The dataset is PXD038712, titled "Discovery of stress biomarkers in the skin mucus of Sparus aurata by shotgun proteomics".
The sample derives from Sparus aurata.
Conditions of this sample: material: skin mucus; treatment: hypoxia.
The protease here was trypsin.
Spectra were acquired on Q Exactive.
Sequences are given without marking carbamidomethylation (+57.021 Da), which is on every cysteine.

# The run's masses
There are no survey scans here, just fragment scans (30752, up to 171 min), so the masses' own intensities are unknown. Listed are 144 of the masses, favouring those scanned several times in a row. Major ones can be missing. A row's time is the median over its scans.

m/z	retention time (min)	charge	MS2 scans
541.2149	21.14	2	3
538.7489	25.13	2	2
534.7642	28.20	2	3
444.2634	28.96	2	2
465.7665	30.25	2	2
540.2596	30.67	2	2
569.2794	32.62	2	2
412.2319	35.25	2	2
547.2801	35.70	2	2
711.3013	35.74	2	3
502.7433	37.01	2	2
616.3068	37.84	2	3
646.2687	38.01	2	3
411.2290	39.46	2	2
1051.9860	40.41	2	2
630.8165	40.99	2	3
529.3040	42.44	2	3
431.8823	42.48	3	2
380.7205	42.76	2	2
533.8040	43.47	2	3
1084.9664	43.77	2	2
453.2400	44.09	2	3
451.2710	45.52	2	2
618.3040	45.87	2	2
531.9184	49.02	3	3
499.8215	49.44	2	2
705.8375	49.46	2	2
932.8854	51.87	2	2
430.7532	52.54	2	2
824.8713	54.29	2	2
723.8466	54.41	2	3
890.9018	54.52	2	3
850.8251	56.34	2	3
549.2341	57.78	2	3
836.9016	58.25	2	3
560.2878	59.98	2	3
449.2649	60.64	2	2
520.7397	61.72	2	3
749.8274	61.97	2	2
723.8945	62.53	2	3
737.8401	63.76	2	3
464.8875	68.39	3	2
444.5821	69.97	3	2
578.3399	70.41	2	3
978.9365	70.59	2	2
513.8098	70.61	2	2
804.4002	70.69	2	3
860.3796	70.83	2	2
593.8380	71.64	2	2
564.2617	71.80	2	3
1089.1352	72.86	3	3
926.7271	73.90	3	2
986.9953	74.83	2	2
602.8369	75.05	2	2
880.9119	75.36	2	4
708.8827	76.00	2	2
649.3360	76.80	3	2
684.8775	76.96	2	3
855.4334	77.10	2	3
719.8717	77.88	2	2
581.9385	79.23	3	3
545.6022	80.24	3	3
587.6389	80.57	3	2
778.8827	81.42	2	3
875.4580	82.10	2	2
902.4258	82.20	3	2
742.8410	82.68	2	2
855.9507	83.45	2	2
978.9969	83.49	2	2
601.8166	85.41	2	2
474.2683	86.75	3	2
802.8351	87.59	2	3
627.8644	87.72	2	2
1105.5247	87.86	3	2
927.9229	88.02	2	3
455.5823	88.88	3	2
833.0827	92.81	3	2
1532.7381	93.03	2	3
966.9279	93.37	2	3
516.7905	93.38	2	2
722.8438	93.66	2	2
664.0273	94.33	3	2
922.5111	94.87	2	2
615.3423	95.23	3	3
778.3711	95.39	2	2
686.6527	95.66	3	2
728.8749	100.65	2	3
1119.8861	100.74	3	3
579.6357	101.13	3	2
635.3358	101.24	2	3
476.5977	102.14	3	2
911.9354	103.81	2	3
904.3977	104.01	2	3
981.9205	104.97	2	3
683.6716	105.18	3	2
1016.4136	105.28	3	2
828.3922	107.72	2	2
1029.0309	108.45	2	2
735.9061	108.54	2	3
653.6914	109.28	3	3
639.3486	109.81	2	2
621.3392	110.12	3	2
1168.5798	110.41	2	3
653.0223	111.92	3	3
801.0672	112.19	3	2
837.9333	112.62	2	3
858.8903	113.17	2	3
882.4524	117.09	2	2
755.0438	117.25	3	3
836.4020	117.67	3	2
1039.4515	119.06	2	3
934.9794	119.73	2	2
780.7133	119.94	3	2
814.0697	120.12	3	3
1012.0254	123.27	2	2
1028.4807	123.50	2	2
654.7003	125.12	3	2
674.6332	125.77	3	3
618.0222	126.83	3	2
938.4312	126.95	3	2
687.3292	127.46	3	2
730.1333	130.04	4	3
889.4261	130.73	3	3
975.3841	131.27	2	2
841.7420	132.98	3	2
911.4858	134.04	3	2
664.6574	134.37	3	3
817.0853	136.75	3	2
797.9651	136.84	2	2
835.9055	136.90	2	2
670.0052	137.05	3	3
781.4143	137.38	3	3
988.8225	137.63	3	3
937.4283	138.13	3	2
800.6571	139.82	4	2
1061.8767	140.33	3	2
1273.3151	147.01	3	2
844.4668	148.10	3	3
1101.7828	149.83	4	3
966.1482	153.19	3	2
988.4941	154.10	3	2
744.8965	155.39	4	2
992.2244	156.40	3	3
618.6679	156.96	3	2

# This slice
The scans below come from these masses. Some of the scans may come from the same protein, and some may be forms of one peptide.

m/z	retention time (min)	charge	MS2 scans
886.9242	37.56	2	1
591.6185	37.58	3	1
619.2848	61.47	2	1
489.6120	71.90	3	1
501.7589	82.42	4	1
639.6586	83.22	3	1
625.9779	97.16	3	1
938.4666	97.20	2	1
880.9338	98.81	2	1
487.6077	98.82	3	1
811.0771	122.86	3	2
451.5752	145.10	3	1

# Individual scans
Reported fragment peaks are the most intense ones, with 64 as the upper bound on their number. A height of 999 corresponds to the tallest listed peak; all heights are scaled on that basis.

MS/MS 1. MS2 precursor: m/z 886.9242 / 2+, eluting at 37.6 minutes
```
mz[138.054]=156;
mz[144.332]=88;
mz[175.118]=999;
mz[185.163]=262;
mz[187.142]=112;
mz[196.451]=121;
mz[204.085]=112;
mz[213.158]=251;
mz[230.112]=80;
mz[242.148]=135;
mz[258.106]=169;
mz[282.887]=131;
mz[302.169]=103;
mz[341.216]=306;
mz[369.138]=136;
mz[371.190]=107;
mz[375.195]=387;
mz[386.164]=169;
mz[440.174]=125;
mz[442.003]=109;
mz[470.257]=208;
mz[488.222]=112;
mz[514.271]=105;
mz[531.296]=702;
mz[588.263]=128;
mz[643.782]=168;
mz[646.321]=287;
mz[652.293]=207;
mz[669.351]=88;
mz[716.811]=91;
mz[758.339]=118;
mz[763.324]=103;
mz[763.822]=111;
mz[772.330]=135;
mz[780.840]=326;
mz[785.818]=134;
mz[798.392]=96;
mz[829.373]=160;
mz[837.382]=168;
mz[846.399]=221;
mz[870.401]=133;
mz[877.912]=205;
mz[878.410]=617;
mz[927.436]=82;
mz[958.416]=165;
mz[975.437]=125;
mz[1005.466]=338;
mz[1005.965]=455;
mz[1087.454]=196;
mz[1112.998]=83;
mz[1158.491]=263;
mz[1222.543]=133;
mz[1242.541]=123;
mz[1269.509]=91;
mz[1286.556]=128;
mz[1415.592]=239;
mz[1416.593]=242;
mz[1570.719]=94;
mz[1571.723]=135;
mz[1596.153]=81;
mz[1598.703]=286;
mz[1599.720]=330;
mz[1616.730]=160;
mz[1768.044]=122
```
Fragment matches:
mz,ion
175.12,y1
185.16,a2
213.16,b2
230.11,internal QE-CO
242.15,internal LQ
258.11,internal QE
341.22,b3
371.19,internal LQE
375.20,y3
386.16,internal QEQ
470.26,b4
488.22,y8++
514.27,y4-NH3
531.30,y4
588.26,y10++
643.78,y11-NH3++
646.32,y5
652.29,y11++
669.35,b6
716.81,y12++
758.34,y6-NH3
772.33,y13-NH3++
780.84,y13++
798.39,b7
829.37,y7-NH3
837.38,y14++
846.40,y7
877.91,prec-H2O++
878.41,prec-NH3++
927.44,b8
958.42,y8-NH3
975.44,y8
1087.45,y9-NH3
1158.49,y10-NH3
1242.54,b11
1286.56,y11-NH3
1415.59,y12-NH3
1416.59,y12-NH3 iso1
1570.72,a14
1571.72,a14 iso1
1598.70,b14
1599.72,b14 iso1
Proposed peptide: VLQEQAEEAEDRAER 99%
Source protein: Tropomyosin alpha-3 chain-like (LOC115581997, A0A671UX99)

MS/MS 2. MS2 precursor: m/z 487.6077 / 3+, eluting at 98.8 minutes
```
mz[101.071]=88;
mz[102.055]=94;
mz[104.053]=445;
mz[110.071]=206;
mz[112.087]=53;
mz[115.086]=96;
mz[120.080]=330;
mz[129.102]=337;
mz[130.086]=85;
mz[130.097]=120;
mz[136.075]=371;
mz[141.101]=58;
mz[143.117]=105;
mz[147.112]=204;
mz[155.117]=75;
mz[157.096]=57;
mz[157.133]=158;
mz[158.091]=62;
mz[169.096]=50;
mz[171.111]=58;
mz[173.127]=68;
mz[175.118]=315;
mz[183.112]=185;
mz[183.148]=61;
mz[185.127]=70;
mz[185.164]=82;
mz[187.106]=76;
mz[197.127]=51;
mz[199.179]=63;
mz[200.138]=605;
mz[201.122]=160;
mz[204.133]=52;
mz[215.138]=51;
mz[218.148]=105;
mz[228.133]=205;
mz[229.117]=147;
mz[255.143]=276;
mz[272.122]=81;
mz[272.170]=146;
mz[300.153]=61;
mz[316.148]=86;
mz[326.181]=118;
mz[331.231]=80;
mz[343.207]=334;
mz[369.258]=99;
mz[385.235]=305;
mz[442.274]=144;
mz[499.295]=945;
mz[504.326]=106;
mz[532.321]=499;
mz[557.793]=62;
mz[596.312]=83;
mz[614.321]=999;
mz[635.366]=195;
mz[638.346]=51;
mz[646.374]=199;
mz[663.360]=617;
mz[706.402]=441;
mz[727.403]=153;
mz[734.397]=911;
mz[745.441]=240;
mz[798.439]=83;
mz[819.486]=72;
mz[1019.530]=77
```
Fragment matches:
mz,ion
104.05,M immonium
112.09,R-NH3 immonium
120.08,b2-NH3++
129.10,internal GV-CO
136.08,Y immonium
141.10,internal AP-CO
143.12,internal VA-CO
157.10,internal GV
157.13,internal AI-CO
158.09,y1-NH3
169.10,internal AP
171.11,internal VA
175.12,y1
185.13,internal AI
201.12,internal ID-CO
228.13,internal GVA
229.12,internal ID
255.14,y2-NH3
272.12,internal DGV
272.17,y2
300.15,internal AID
326.18,y3-NH3
343.21,y3
369.26,b3
442.27,y4
499.30,y5
504.33,a4
532.32,b4
596.31,y6-H2O
614.32,y6
635.37,a5
663.36,b5
706.40,a6
727.40,y7
734.40,b6
798.44,y8
1019.53,b9
Proposed peptide: RVLYMAIDGVAPR 99%
Source protein: 5'-3' exoribonuclease (XRN2, A0A671WZZ8)

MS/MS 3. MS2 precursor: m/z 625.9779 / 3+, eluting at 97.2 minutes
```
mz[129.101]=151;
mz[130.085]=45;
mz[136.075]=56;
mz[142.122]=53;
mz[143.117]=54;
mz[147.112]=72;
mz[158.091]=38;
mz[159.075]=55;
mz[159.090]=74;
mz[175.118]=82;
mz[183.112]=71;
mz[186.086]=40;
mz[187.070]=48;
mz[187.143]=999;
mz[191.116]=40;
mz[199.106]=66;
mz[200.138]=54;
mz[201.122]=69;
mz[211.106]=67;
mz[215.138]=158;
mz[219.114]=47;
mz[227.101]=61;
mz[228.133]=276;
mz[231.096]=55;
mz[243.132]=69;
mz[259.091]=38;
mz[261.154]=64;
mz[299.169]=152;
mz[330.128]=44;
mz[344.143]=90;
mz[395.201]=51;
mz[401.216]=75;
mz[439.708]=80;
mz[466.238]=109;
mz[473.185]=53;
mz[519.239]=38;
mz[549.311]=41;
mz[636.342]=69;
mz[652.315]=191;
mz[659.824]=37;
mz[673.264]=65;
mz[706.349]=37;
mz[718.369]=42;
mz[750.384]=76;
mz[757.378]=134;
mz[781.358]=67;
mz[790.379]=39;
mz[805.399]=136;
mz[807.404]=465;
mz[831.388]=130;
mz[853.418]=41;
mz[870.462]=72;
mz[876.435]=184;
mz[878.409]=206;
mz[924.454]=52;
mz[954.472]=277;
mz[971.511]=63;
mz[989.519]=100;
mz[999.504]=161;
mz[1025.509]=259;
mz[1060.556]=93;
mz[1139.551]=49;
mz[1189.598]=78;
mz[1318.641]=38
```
Fragment matches:
mz,ion
129.10,y1-H2O
130.09,y1-NH3
147.11,y1
187.14,a2
215.14,b2
261.15,y2
330.13,internal EEA
344.14,internal IDD
473.19,internal DDLE
519.24,y4
659.82,y12++
718.37,y6
805.40,y7
831.39,y15++
876.44,y8
971.51,y9-H2O
989.52,y9
1060.56,y10
1189.60,y11
1318.64,y12
Proposed peptide: TIDDLEEALASAKEENK 99%
Source protein: Tropomyosin alpha-3 chain-like (LOC115581997, A0A671UX99)
Likely also present: LNAFGNSFLNR (2+), giving y1 175.12, b2 228.13, b3 299.17, y4 549.31, y5 636.34, y6 750.38, y7 807.40, y8 954.47, y9 1025.51, y10 1139.55

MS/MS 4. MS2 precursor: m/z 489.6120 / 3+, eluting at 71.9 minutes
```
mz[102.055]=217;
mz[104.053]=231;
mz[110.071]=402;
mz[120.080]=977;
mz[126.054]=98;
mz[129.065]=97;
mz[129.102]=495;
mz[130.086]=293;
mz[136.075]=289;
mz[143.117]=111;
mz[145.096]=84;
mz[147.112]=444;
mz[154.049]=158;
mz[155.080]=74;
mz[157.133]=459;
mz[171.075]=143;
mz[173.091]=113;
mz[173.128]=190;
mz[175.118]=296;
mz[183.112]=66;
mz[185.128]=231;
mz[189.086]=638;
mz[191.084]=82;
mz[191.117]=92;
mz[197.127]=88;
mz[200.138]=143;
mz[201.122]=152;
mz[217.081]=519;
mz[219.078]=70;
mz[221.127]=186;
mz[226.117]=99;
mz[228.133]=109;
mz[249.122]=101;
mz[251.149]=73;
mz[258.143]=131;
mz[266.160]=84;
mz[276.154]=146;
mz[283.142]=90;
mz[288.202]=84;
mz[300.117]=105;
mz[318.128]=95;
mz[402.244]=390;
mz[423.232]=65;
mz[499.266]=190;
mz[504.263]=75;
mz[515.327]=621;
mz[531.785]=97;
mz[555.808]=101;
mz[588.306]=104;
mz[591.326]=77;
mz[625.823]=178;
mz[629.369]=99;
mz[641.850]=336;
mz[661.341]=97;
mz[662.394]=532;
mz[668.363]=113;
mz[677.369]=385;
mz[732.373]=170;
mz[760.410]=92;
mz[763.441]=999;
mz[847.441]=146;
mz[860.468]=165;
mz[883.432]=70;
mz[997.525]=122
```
Fragment matches:
mz,ion
102.06,E immonium
110.07,H immonium
129.10,y1-H2O
130.09,y1-NH3
147.11,y1
157.13,a2
185.13,b2
258.14,y2-H2O
276.15,y2
423.23,internal TALH
499.27,y8++
504.26,y4
555.81,y9++
591.33,y10++
641.85,y11++
668.36,y12-H2O++
677.37,y12++
732.37,y6
860.47,y7
997.53,y8
Proposed peptide: LATALHKLDEVEK 99%
Source protein: Tropomyosin alpha-3 chain-like (LOC115581997, A0A671UX99)

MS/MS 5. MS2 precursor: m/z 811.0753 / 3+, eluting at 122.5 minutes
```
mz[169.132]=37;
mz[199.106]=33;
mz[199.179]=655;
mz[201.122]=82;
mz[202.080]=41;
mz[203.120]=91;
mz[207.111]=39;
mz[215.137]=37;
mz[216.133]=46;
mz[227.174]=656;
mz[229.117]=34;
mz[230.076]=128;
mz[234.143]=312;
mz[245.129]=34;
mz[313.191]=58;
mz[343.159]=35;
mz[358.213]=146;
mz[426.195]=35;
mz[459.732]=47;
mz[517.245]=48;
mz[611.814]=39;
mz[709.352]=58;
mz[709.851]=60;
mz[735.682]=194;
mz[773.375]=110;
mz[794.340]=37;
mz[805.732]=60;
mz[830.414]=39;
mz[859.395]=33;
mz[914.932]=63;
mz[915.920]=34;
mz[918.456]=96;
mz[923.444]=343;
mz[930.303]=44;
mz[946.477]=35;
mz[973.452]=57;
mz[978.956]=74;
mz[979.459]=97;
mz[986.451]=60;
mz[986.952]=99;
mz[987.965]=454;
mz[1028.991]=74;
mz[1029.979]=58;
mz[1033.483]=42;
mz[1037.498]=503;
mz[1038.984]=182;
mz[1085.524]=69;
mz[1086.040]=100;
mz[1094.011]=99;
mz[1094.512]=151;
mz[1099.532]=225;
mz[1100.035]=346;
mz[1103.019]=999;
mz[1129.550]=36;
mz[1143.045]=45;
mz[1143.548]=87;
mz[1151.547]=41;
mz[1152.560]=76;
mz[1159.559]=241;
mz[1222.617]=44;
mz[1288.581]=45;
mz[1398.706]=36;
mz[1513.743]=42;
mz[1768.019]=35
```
Fragment matches:
mz,ion
199.18,a2
201.12,internal VE-CO
216.13,y2-H2O
227.17,b2
229.12,internal VE
234.14,y2
245.13,internal LM
358.21,b3
459.73,y8++
517.25,y9++
709.35,y12++
709.85,y12++ iso1
735.68,y19+++
773.38,y20+++
830.41,y14++
914.93,y16-NH3++
918.46,y8
923.44,y16++
978.96,y17-H2O++
979.46,y17-NH3++
987.97,y17++
1028.99,y18-NH3++
1033.48,y9
1037.50,y18++
1094.01,y19-H2O++
1094.51,y19-NH3++
1099.53,b19++
1100.04,b19++ iso1
1103.02,y19++
1143.05,b20++
1143.55,b20++ iso1
1159.56,y20++
1513.74,b13
Proposed peptide: LLMVEGELERVEDRAEQAESK 99%
Source protein: Tropomyosin alpha-3 chain-like (LOC115581997, A0A671UX99)

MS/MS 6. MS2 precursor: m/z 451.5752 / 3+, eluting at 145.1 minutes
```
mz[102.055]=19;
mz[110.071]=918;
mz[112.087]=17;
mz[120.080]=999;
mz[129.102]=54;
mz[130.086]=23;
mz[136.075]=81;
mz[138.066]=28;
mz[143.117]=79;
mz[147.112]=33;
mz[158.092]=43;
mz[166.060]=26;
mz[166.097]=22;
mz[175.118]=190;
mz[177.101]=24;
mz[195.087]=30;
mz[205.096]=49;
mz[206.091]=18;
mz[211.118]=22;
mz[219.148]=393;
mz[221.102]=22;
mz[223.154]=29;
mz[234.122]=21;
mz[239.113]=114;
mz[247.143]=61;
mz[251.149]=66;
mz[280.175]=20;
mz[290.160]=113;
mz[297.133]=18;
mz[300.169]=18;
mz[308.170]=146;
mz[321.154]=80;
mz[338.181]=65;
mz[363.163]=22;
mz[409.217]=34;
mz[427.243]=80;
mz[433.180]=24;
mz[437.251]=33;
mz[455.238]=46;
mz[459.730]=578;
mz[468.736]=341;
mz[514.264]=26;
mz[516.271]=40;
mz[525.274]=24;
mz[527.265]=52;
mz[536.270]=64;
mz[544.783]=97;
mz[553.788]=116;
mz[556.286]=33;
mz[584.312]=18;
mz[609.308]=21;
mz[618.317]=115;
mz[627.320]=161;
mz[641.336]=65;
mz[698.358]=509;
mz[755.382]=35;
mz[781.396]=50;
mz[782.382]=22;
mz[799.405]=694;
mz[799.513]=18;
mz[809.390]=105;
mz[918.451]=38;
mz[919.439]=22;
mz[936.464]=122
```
Fragment matches:
mz,ion
110.07,H immonium
112.09,R-NH3 immonium
120.08,F immonium
136.08,Y immonium
158.09,y1-NH3
175.12,y1
177.10,internal FG-CO
205.10,internal FG
211.12,internal HT-CO
219.15,a2
221.10,internal HT-H2O
223.15,internal LH-CO
239.11,internal HT
247.14,b2
251.15,internal LH
308.17,internal GLH
321.15,y2-NH3
338.18,y2
363.16,internal TGGF
409.22,internal GLHT
437.25,y3
455.24,internal FGLH
459.73,y8-H2O++
468.74,y8++
516.27,y9-H2O++
525.27,y9++
544.78,y10-H2O++
553.79,y10++
584.31,y4
618.32,y11-H2O++
627.32,y11++
641.34,y5
698.36,y6
781.40,y7-H2O
782.38,y7-NH3
799.41,y7
918.45,y8-H2O
919.44,y8-NH3
936.46,y8
Proposed peptide: VFGLHTGGFVYR 99%
Source protein: Serine protease (A0A671UFL1)

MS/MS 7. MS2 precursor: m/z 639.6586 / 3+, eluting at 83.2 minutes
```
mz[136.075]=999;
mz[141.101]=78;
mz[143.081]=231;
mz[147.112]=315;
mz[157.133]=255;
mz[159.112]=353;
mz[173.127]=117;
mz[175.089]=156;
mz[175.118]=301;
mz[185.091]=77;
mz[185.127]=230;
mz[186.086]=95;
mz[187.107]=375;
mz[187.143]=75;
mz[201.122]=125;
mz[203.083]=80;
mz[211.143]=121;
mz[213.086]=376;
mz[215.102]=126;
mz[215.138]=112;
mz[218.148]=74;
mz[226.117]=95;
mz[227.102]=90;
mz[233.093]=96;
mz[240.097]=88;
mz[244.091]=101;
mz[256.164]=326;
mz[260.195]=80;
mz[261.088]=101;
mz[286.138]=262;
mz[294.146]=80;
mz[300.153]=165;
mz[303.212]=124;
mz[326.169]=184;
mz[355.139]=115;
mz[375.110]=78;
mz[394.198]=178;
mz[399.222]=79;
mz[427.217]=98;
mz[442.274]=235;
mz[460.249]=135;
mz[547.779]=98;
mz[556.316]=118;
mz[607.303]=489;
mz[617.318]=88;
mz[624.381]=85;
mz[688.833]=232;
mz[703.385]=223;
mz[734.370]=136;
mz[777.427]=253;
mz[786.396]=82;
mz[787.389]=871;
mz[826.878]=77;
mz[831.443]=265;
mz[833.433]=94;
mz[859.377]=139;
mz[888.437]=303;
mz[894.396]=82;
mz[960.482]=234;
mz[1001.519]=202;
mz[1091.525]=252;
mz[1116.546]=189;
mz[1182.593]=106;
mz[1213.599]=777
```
Fragment matches:
mz,ion
136.08,Y immonium
143.08,b2
157.13,internal AL-CO
175.12,y1
185.09,internal PD-CO
185.13,internal AL
187.11,internal DV-CO
187.14,internal LT-CO
213.09,internal PD
215.10,internal DV
215.14,internal LT
227.10,internal PE
256.16,b3
286.14,internal ADV
300.15,internal LAD
303.21,y2
326.17,internal PDL
394.20,y6++
399.22,internal LADV
427.22,internal PDLT
607.30,y10++
688.83,y11++
787.39,y6
888.44,y7
1001.52,y8
1116.55,y9
1213.60,y10
Proposed peptide: AALADVYPDLTPEEEKR 99%
Source protein: 5'-3' exoribonuclease (XRN2, A0A671WZZ8)

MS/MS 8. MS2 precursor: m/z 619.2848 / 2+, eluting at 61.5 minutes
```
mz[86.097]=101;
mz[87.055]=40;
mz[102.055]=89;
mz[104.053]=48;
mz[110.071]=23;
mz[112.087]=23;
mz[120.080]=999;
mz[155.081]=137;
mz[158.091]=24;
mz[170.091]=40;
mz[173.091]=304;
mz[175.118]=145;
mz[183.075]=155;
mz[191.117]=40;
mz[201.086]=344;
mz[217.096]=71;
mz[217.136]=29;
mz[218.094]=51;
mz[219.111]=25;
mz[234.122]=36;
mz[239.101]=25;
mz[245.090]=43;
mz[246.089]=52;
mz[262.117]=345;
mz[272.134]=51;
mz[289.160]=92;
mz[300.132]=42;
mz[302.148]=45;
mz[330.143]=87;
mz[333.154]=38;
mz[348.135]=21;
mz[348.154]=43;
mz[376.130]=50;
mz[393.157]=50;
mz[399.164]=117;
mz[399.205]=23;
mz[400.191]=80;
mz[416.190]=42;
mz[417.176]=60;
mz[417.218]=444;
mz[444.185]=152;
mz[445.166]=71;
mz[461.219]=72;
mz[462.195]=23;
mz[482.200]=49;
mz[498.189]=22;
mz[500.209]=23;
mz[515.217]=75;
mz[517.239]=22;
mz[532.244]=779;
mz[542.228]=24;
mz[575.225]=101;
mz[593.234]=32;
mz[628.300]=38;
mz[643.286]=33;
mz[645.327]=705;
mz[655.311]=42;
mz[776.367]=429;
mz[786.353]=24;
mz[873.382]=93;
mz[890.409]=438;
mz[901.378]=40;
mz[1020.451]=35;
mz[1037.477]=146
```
Fragment matches:
mz,ion
86.10,L/I immonium
87.06,N immonium
102.06,a1
104.05,M immonium
112.09,R-NH3 immonium
120.08,F immonium
158.09,y1-NH3
173.09,a2
175.12,y1
183.08,b2-H2O
191.12,internal AF-CO
201.09,b2
218.09,internal NM-CO
219.11,internal AF
234.12,internal FN-CO
246.09,internal NM
262.12,internal FN
272.13,y2-NH3
289.16,y2
330.14,b3-H2O
333.15,internal AFN
348.15,b3
393.16,internal FNM
399.21,y3-H2O
400.19,y3-NH3
417.22,y3
444.19,b4-H2O
445.17,b4-NH3
462.20,b4
515.22,y4-NH3
532.24,y4
575.23,b5-H2O
593.23,b5
628.30,y5-NH3
645.33,y5
776.37,y6
873.38,y7-NH3
890.41,y7
1020.45,y8-NH3
1037.48,y8
Proposed peptide: EAFNMIDQNR 99%
Source protein: Myosin, light chain 12, genome duplicate 1 (myl12.1, A0A671TVD2)

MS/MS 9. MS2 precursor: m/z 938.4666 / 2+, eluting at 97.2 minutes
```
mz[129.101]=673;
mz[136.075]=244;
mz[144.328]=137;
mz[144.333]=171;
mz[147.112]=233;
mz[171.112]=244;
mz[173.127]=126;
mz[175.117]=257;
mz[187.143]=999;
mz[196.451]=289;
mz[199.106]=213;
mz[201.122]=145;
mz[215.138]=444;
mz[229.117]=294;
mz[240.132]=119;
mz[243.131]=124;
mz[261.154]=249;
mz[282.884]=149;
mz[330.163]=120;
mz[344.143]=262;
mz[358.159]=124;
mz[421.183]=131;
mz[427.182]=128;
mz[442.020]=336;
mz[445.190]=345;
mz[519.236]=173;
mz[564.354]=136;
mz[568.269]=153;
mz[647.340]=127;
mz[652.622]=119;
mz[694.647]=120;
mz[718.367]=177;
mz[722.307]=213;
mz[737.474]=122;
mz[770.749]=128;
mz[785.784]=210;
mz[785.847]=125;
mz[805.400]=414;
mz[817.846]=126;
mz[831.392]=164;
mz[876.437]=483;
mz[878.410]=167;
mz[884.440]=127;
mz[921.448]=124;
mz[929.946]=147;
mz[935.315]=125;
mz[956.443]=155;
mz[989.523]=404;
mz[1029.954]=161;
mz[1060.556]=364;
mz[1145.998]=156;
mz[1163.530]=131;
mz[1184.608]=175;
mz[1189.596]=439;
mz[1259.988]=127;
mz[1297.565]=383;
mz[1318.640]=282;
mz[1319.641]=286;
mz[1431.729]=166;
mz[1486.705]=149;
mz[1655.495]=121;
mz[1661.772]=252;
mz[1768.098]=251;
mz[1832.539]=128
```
The same neutral mass as scan 3, in a different charge state and at about the same time. Recurring here: that scan's y6, y7, y8, y9, y10, y11, y12 and y15++.
Fragment matches:
mz,ion
129.10,y1-H2O
147.11,y1
187.14,a2
201.12,internal ID-CO
215.14,b2
229.12,internal ID
243.13,internal LE
261.15,y2
330.16,b3
344.14,internal IDD
358.16,internal DLE
427.18,b4-H2O
445.19,b4
519.24,y4
718.37,y6
805.40,y7
831.39,y15++
876.44,y8
929.95,prec-NH3++
989.52,y9
1060.56,y10
1189.60,y11
1318.64,y12
1319.64,y12 iso1
1431.73,y13
1486.71,b14
1661.77,y15
Proposed peptide: TIDDLEEALASAKEENK 99%
Source protein: Tropomyosin alpha-3 chain-like (LOC115581997, A0A671UX99)

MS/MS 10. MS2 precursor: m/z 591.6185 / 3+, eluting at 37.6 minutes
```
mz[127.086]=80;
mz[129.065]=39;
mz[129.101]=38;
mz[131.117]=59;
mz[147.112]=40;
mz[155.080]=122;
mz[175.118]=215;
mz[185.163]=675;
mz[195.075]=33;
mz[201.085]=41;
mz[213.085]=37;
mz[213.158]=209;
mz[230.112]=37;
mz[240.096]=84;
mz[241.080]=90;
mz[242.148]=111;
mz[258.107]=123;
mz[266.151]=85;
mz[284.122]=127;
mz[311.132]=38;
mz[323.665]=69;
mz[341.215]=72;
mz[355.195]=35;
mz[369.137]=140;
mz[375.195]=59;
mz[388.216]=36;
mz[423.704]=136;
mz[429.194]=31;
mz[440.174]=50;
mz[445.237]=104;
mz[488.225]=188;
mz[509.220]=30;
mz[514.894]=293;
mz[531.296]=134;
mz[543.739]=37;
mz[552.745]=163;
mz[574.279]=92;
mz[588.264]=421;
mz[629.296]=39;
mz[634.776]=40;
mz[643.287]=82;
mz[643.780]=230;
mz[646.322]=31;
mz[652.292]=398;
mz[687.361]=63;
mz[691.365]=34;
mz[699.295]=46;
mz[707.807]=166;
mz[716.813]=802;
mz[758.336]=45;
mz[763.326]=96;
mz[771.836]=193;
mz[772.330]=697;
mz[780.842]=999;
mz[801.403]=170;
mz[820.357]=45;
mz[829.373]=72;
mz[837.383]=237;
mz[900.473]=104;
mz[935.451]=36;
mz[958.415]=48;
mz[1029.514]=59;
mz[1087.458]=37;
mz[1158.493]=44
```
Same neutral mass as scan 1, at another charge and at about the same time. Shared peaks include scan 1's y4, y5, y8++, y10++, y11++, y12++, y13++ and y14++.
Fragment matches:
mz,ion
175.12,y1
185.16,a2
201.09,internal AE
213.16,b2
230.11,internal QE-CO
240.10,internal QE-H2O
242.15,internal LQ
258.11,internal QE
266.15,y4++
323.67,y5++
341.22,b3
375.20,y3
423.70,y7++
488.23,y8++
531.30,y4
543.74,y9-H2O++
552.75,y9++
588.26,y10++
629.30,y5-NH3
643.29,y11-H2O++
643.78,y11-NH3++
646.32,y5
652.29,y11++
707.81,y12-H2O++
716.81,y12++
758.34,y6-NH3
771.84,y13-H2O++
772.33,y13-NH3++
780.84,y13++
829.37,y7-NH3
837.38,y14++
958.42,y8-NH3
1087.46,y9-NH3
1158.49,y10-NH3
Proposed peptide: VLQEQAEEAEDRAER 99%
Source protein: Tropomyosin alpha-3 chain-like (LOC115581997, A0A671UX99)

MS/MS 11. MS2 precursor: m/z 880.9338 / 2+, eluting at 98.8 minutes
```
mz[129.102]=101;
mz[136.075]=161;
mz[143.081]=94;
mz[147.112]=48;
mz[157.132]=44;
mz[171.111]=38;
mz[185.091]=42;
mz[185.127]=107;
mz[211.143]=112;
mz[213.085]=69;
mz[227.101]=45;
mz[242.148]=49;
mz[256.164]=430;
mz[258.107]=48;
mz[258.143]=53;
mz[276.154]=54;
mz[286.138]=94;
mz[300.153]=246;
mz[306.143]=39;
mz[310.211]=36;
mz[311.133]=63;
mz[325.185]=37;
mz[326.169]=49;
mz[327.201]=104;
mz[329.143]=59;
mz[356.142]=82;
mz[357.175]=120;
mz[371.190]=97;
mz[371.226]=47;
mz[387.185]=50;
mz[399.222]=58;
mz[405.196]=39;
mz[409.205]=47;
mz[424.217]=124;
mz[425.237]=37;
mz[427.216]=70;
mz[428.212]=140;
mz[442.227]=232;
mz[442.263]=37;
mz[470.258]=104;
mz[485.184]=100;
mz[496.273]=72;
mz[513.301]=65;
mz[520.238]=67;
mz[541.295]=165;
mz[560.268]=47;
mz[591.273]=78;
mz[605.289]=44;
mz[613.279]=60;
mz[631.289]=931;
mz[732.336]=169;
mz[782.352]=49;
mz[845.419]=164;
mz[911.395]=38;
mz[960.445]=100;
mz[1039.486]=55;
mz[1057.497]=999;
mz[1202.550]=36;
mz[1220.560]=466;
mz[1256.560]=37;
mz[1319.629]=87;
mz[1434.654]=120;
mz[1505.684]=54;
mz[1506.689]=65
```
Compared with scan 7, this peptide measures about 156.10 Da lighter. Shared peaks include scan 7's b2 and b3. Moved by the same mass: that scan's y2 to 147.11 (y1 here), y6 to 631.29 (y5 here), y7 to 732.34 (y6 here), y8 to 845.42 (y7 here), y9 to 960.45 (y8 here).
Fragment matches:
mz,ion
129.10,y1-H2O
136.08,Y immonium
143.08,b2
147.11,y1
157.13,internal AL-CO
185.09,internal PD-CO
185.13,internal AL
213.09,internal PD
227.10,internal PE
256.16,b3
258.14,y2-H2O
276.15,y2
286.14,internal ADV
300.15,internal LAD
326.17,internal PDL
327.20,b4
356.14,internal PEE
371.19,internal ALAD
387.19,y3-H2O
399.22,internal LADV
405.20,y3
424.22,b5-H2O
427.22,internal PDLT
442.23,b5
485.18,internal PEEE
513.30,a6
541.30,b6
613.28,y5-H2O
631.29,y5
732.34,y6
845.42,y7
960.45,y8
1039.49,y9-H2O
1057.50,y9
1202.55,y10-H2O
1220.56,y10
1319.63,y11
1434.65,y12
1505.68,y13
1506.69,y13 iso1
Proposed peptide: AALADVYPDLTPEEEK 99%
Source protein: 5'-3' exoribonuclease (XRN2, A0A671WZZ8)

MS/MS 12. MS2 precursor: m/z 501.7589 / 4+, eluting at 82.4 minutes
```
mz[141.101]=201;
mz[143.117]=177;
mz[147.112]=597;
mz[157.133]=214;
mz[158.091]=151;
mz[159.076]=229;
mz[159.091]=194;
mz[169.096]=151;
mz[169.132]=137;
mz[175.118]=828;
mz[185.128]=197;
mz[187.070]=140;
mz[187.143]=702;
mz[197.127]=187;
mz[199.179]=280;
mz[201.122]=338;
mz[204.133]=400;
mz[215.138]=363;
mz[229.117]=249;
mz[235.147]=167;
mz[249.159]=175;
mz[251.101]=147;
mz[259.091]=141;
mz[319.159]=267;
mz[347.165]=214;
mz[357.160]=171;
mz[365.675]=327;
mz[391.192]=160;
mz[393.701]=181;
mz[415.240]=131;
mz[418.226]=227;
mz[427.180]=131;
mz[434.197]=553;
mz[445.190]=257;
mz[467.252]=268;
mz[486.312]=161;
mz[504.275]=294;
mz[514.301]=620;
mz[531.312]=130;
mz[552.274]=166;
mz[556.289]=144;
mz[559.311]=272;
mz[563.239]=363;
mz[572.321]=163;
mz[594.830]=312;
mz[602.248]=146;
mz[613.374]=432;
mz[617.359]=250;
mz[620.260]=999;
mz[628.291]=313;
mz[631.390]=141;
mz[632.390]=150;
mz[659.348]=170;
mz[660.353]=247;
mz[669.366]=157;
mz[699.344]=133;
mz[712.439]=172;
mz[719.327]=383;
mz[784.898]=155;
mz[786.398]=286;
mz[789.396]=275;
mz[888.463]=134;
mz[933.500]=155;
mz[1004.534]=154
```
Against scan 9, the neutral mass is about 128.09 Da heavier. Recurring here: scan 9's b2, b4 and y1. Moved by the same mass: that scan's y7 to 933.50 (y8 here), y8 to 1004.53 (y9 here).
Fragment matches:
mz,ion
147.11,y1
187.14,a2
197.13,b2-H2O
215.14,b2
427.18,b4-H2O
445.19,b4
467.25,y8++
559.31,y10++
594.83,y11++
659.35,y12++
933.50,y8
1004.53,y9
Proposed peptide: TIDDLEEALASAKEENKK 90%
Source protein: Tropomyosin alpha-3 chain-like (LOC115581997, A0A671UX99)

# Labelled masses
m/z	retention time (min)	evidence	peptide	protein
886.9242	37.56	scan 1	VLQEQAEEAEDRAER	Tropomyosin alpha-3 chain-like (A0A671UX99)
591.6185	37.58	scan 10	VLQEQAEEAEDRAER	Tropomyosin alpha-3 chain-like (A0A671UX99)
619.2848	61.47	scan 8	EAFNMIDQNR	myl12.1
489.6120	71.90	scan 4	LATALHKLDEVEK	Tropomyosin alpha-3 chain-like (A0A671UX99)
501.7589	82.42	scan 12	TIDDLEEALASAKEENKK	Tropomyosin alpha-3 chain-like (A0A671UX99)
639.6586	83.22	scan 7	AALADVYPDLTPEEEKR	XRN2
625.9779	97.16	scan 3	TIDDLEEALASAKEENK	Tropomyosin alpha-3 chain-like (A0A671UX99)
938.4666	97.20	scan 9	TIDDLEEALASAKEENK	Tropomyosin alpha-3 chain-like (A0A671UX99)
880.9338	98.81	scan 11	AALADVYPDLTPEEEK	XRN2
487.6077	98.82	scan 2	RVLYMAIDGVAPR	XRN2
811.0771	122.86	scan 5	LLMVEGELERVEDRAEQAESK	Tropomyosin alpha-3 chain-like (A0A671UX99)
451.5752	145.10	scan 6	VFGLHTGGFVYR	Serine protease (A0A671UFL1)

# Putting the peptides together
- Scans 1, 3, 4, 5, 9, 10 and 12: 5 peptides of Tropomyosin alpha-3 chain-like (LOC115581997, A0A671UX99). These scans cover residues 17-31, 71-83, 134-154 and 217-234 of its 249 residues.
- Scans 2, 7 and 11: 3 peptides of 5'-3' exoribonuclease (XRN2, A0A671WZZ8). These scans cover residues 96-108 and 672-688 of its 971 residues.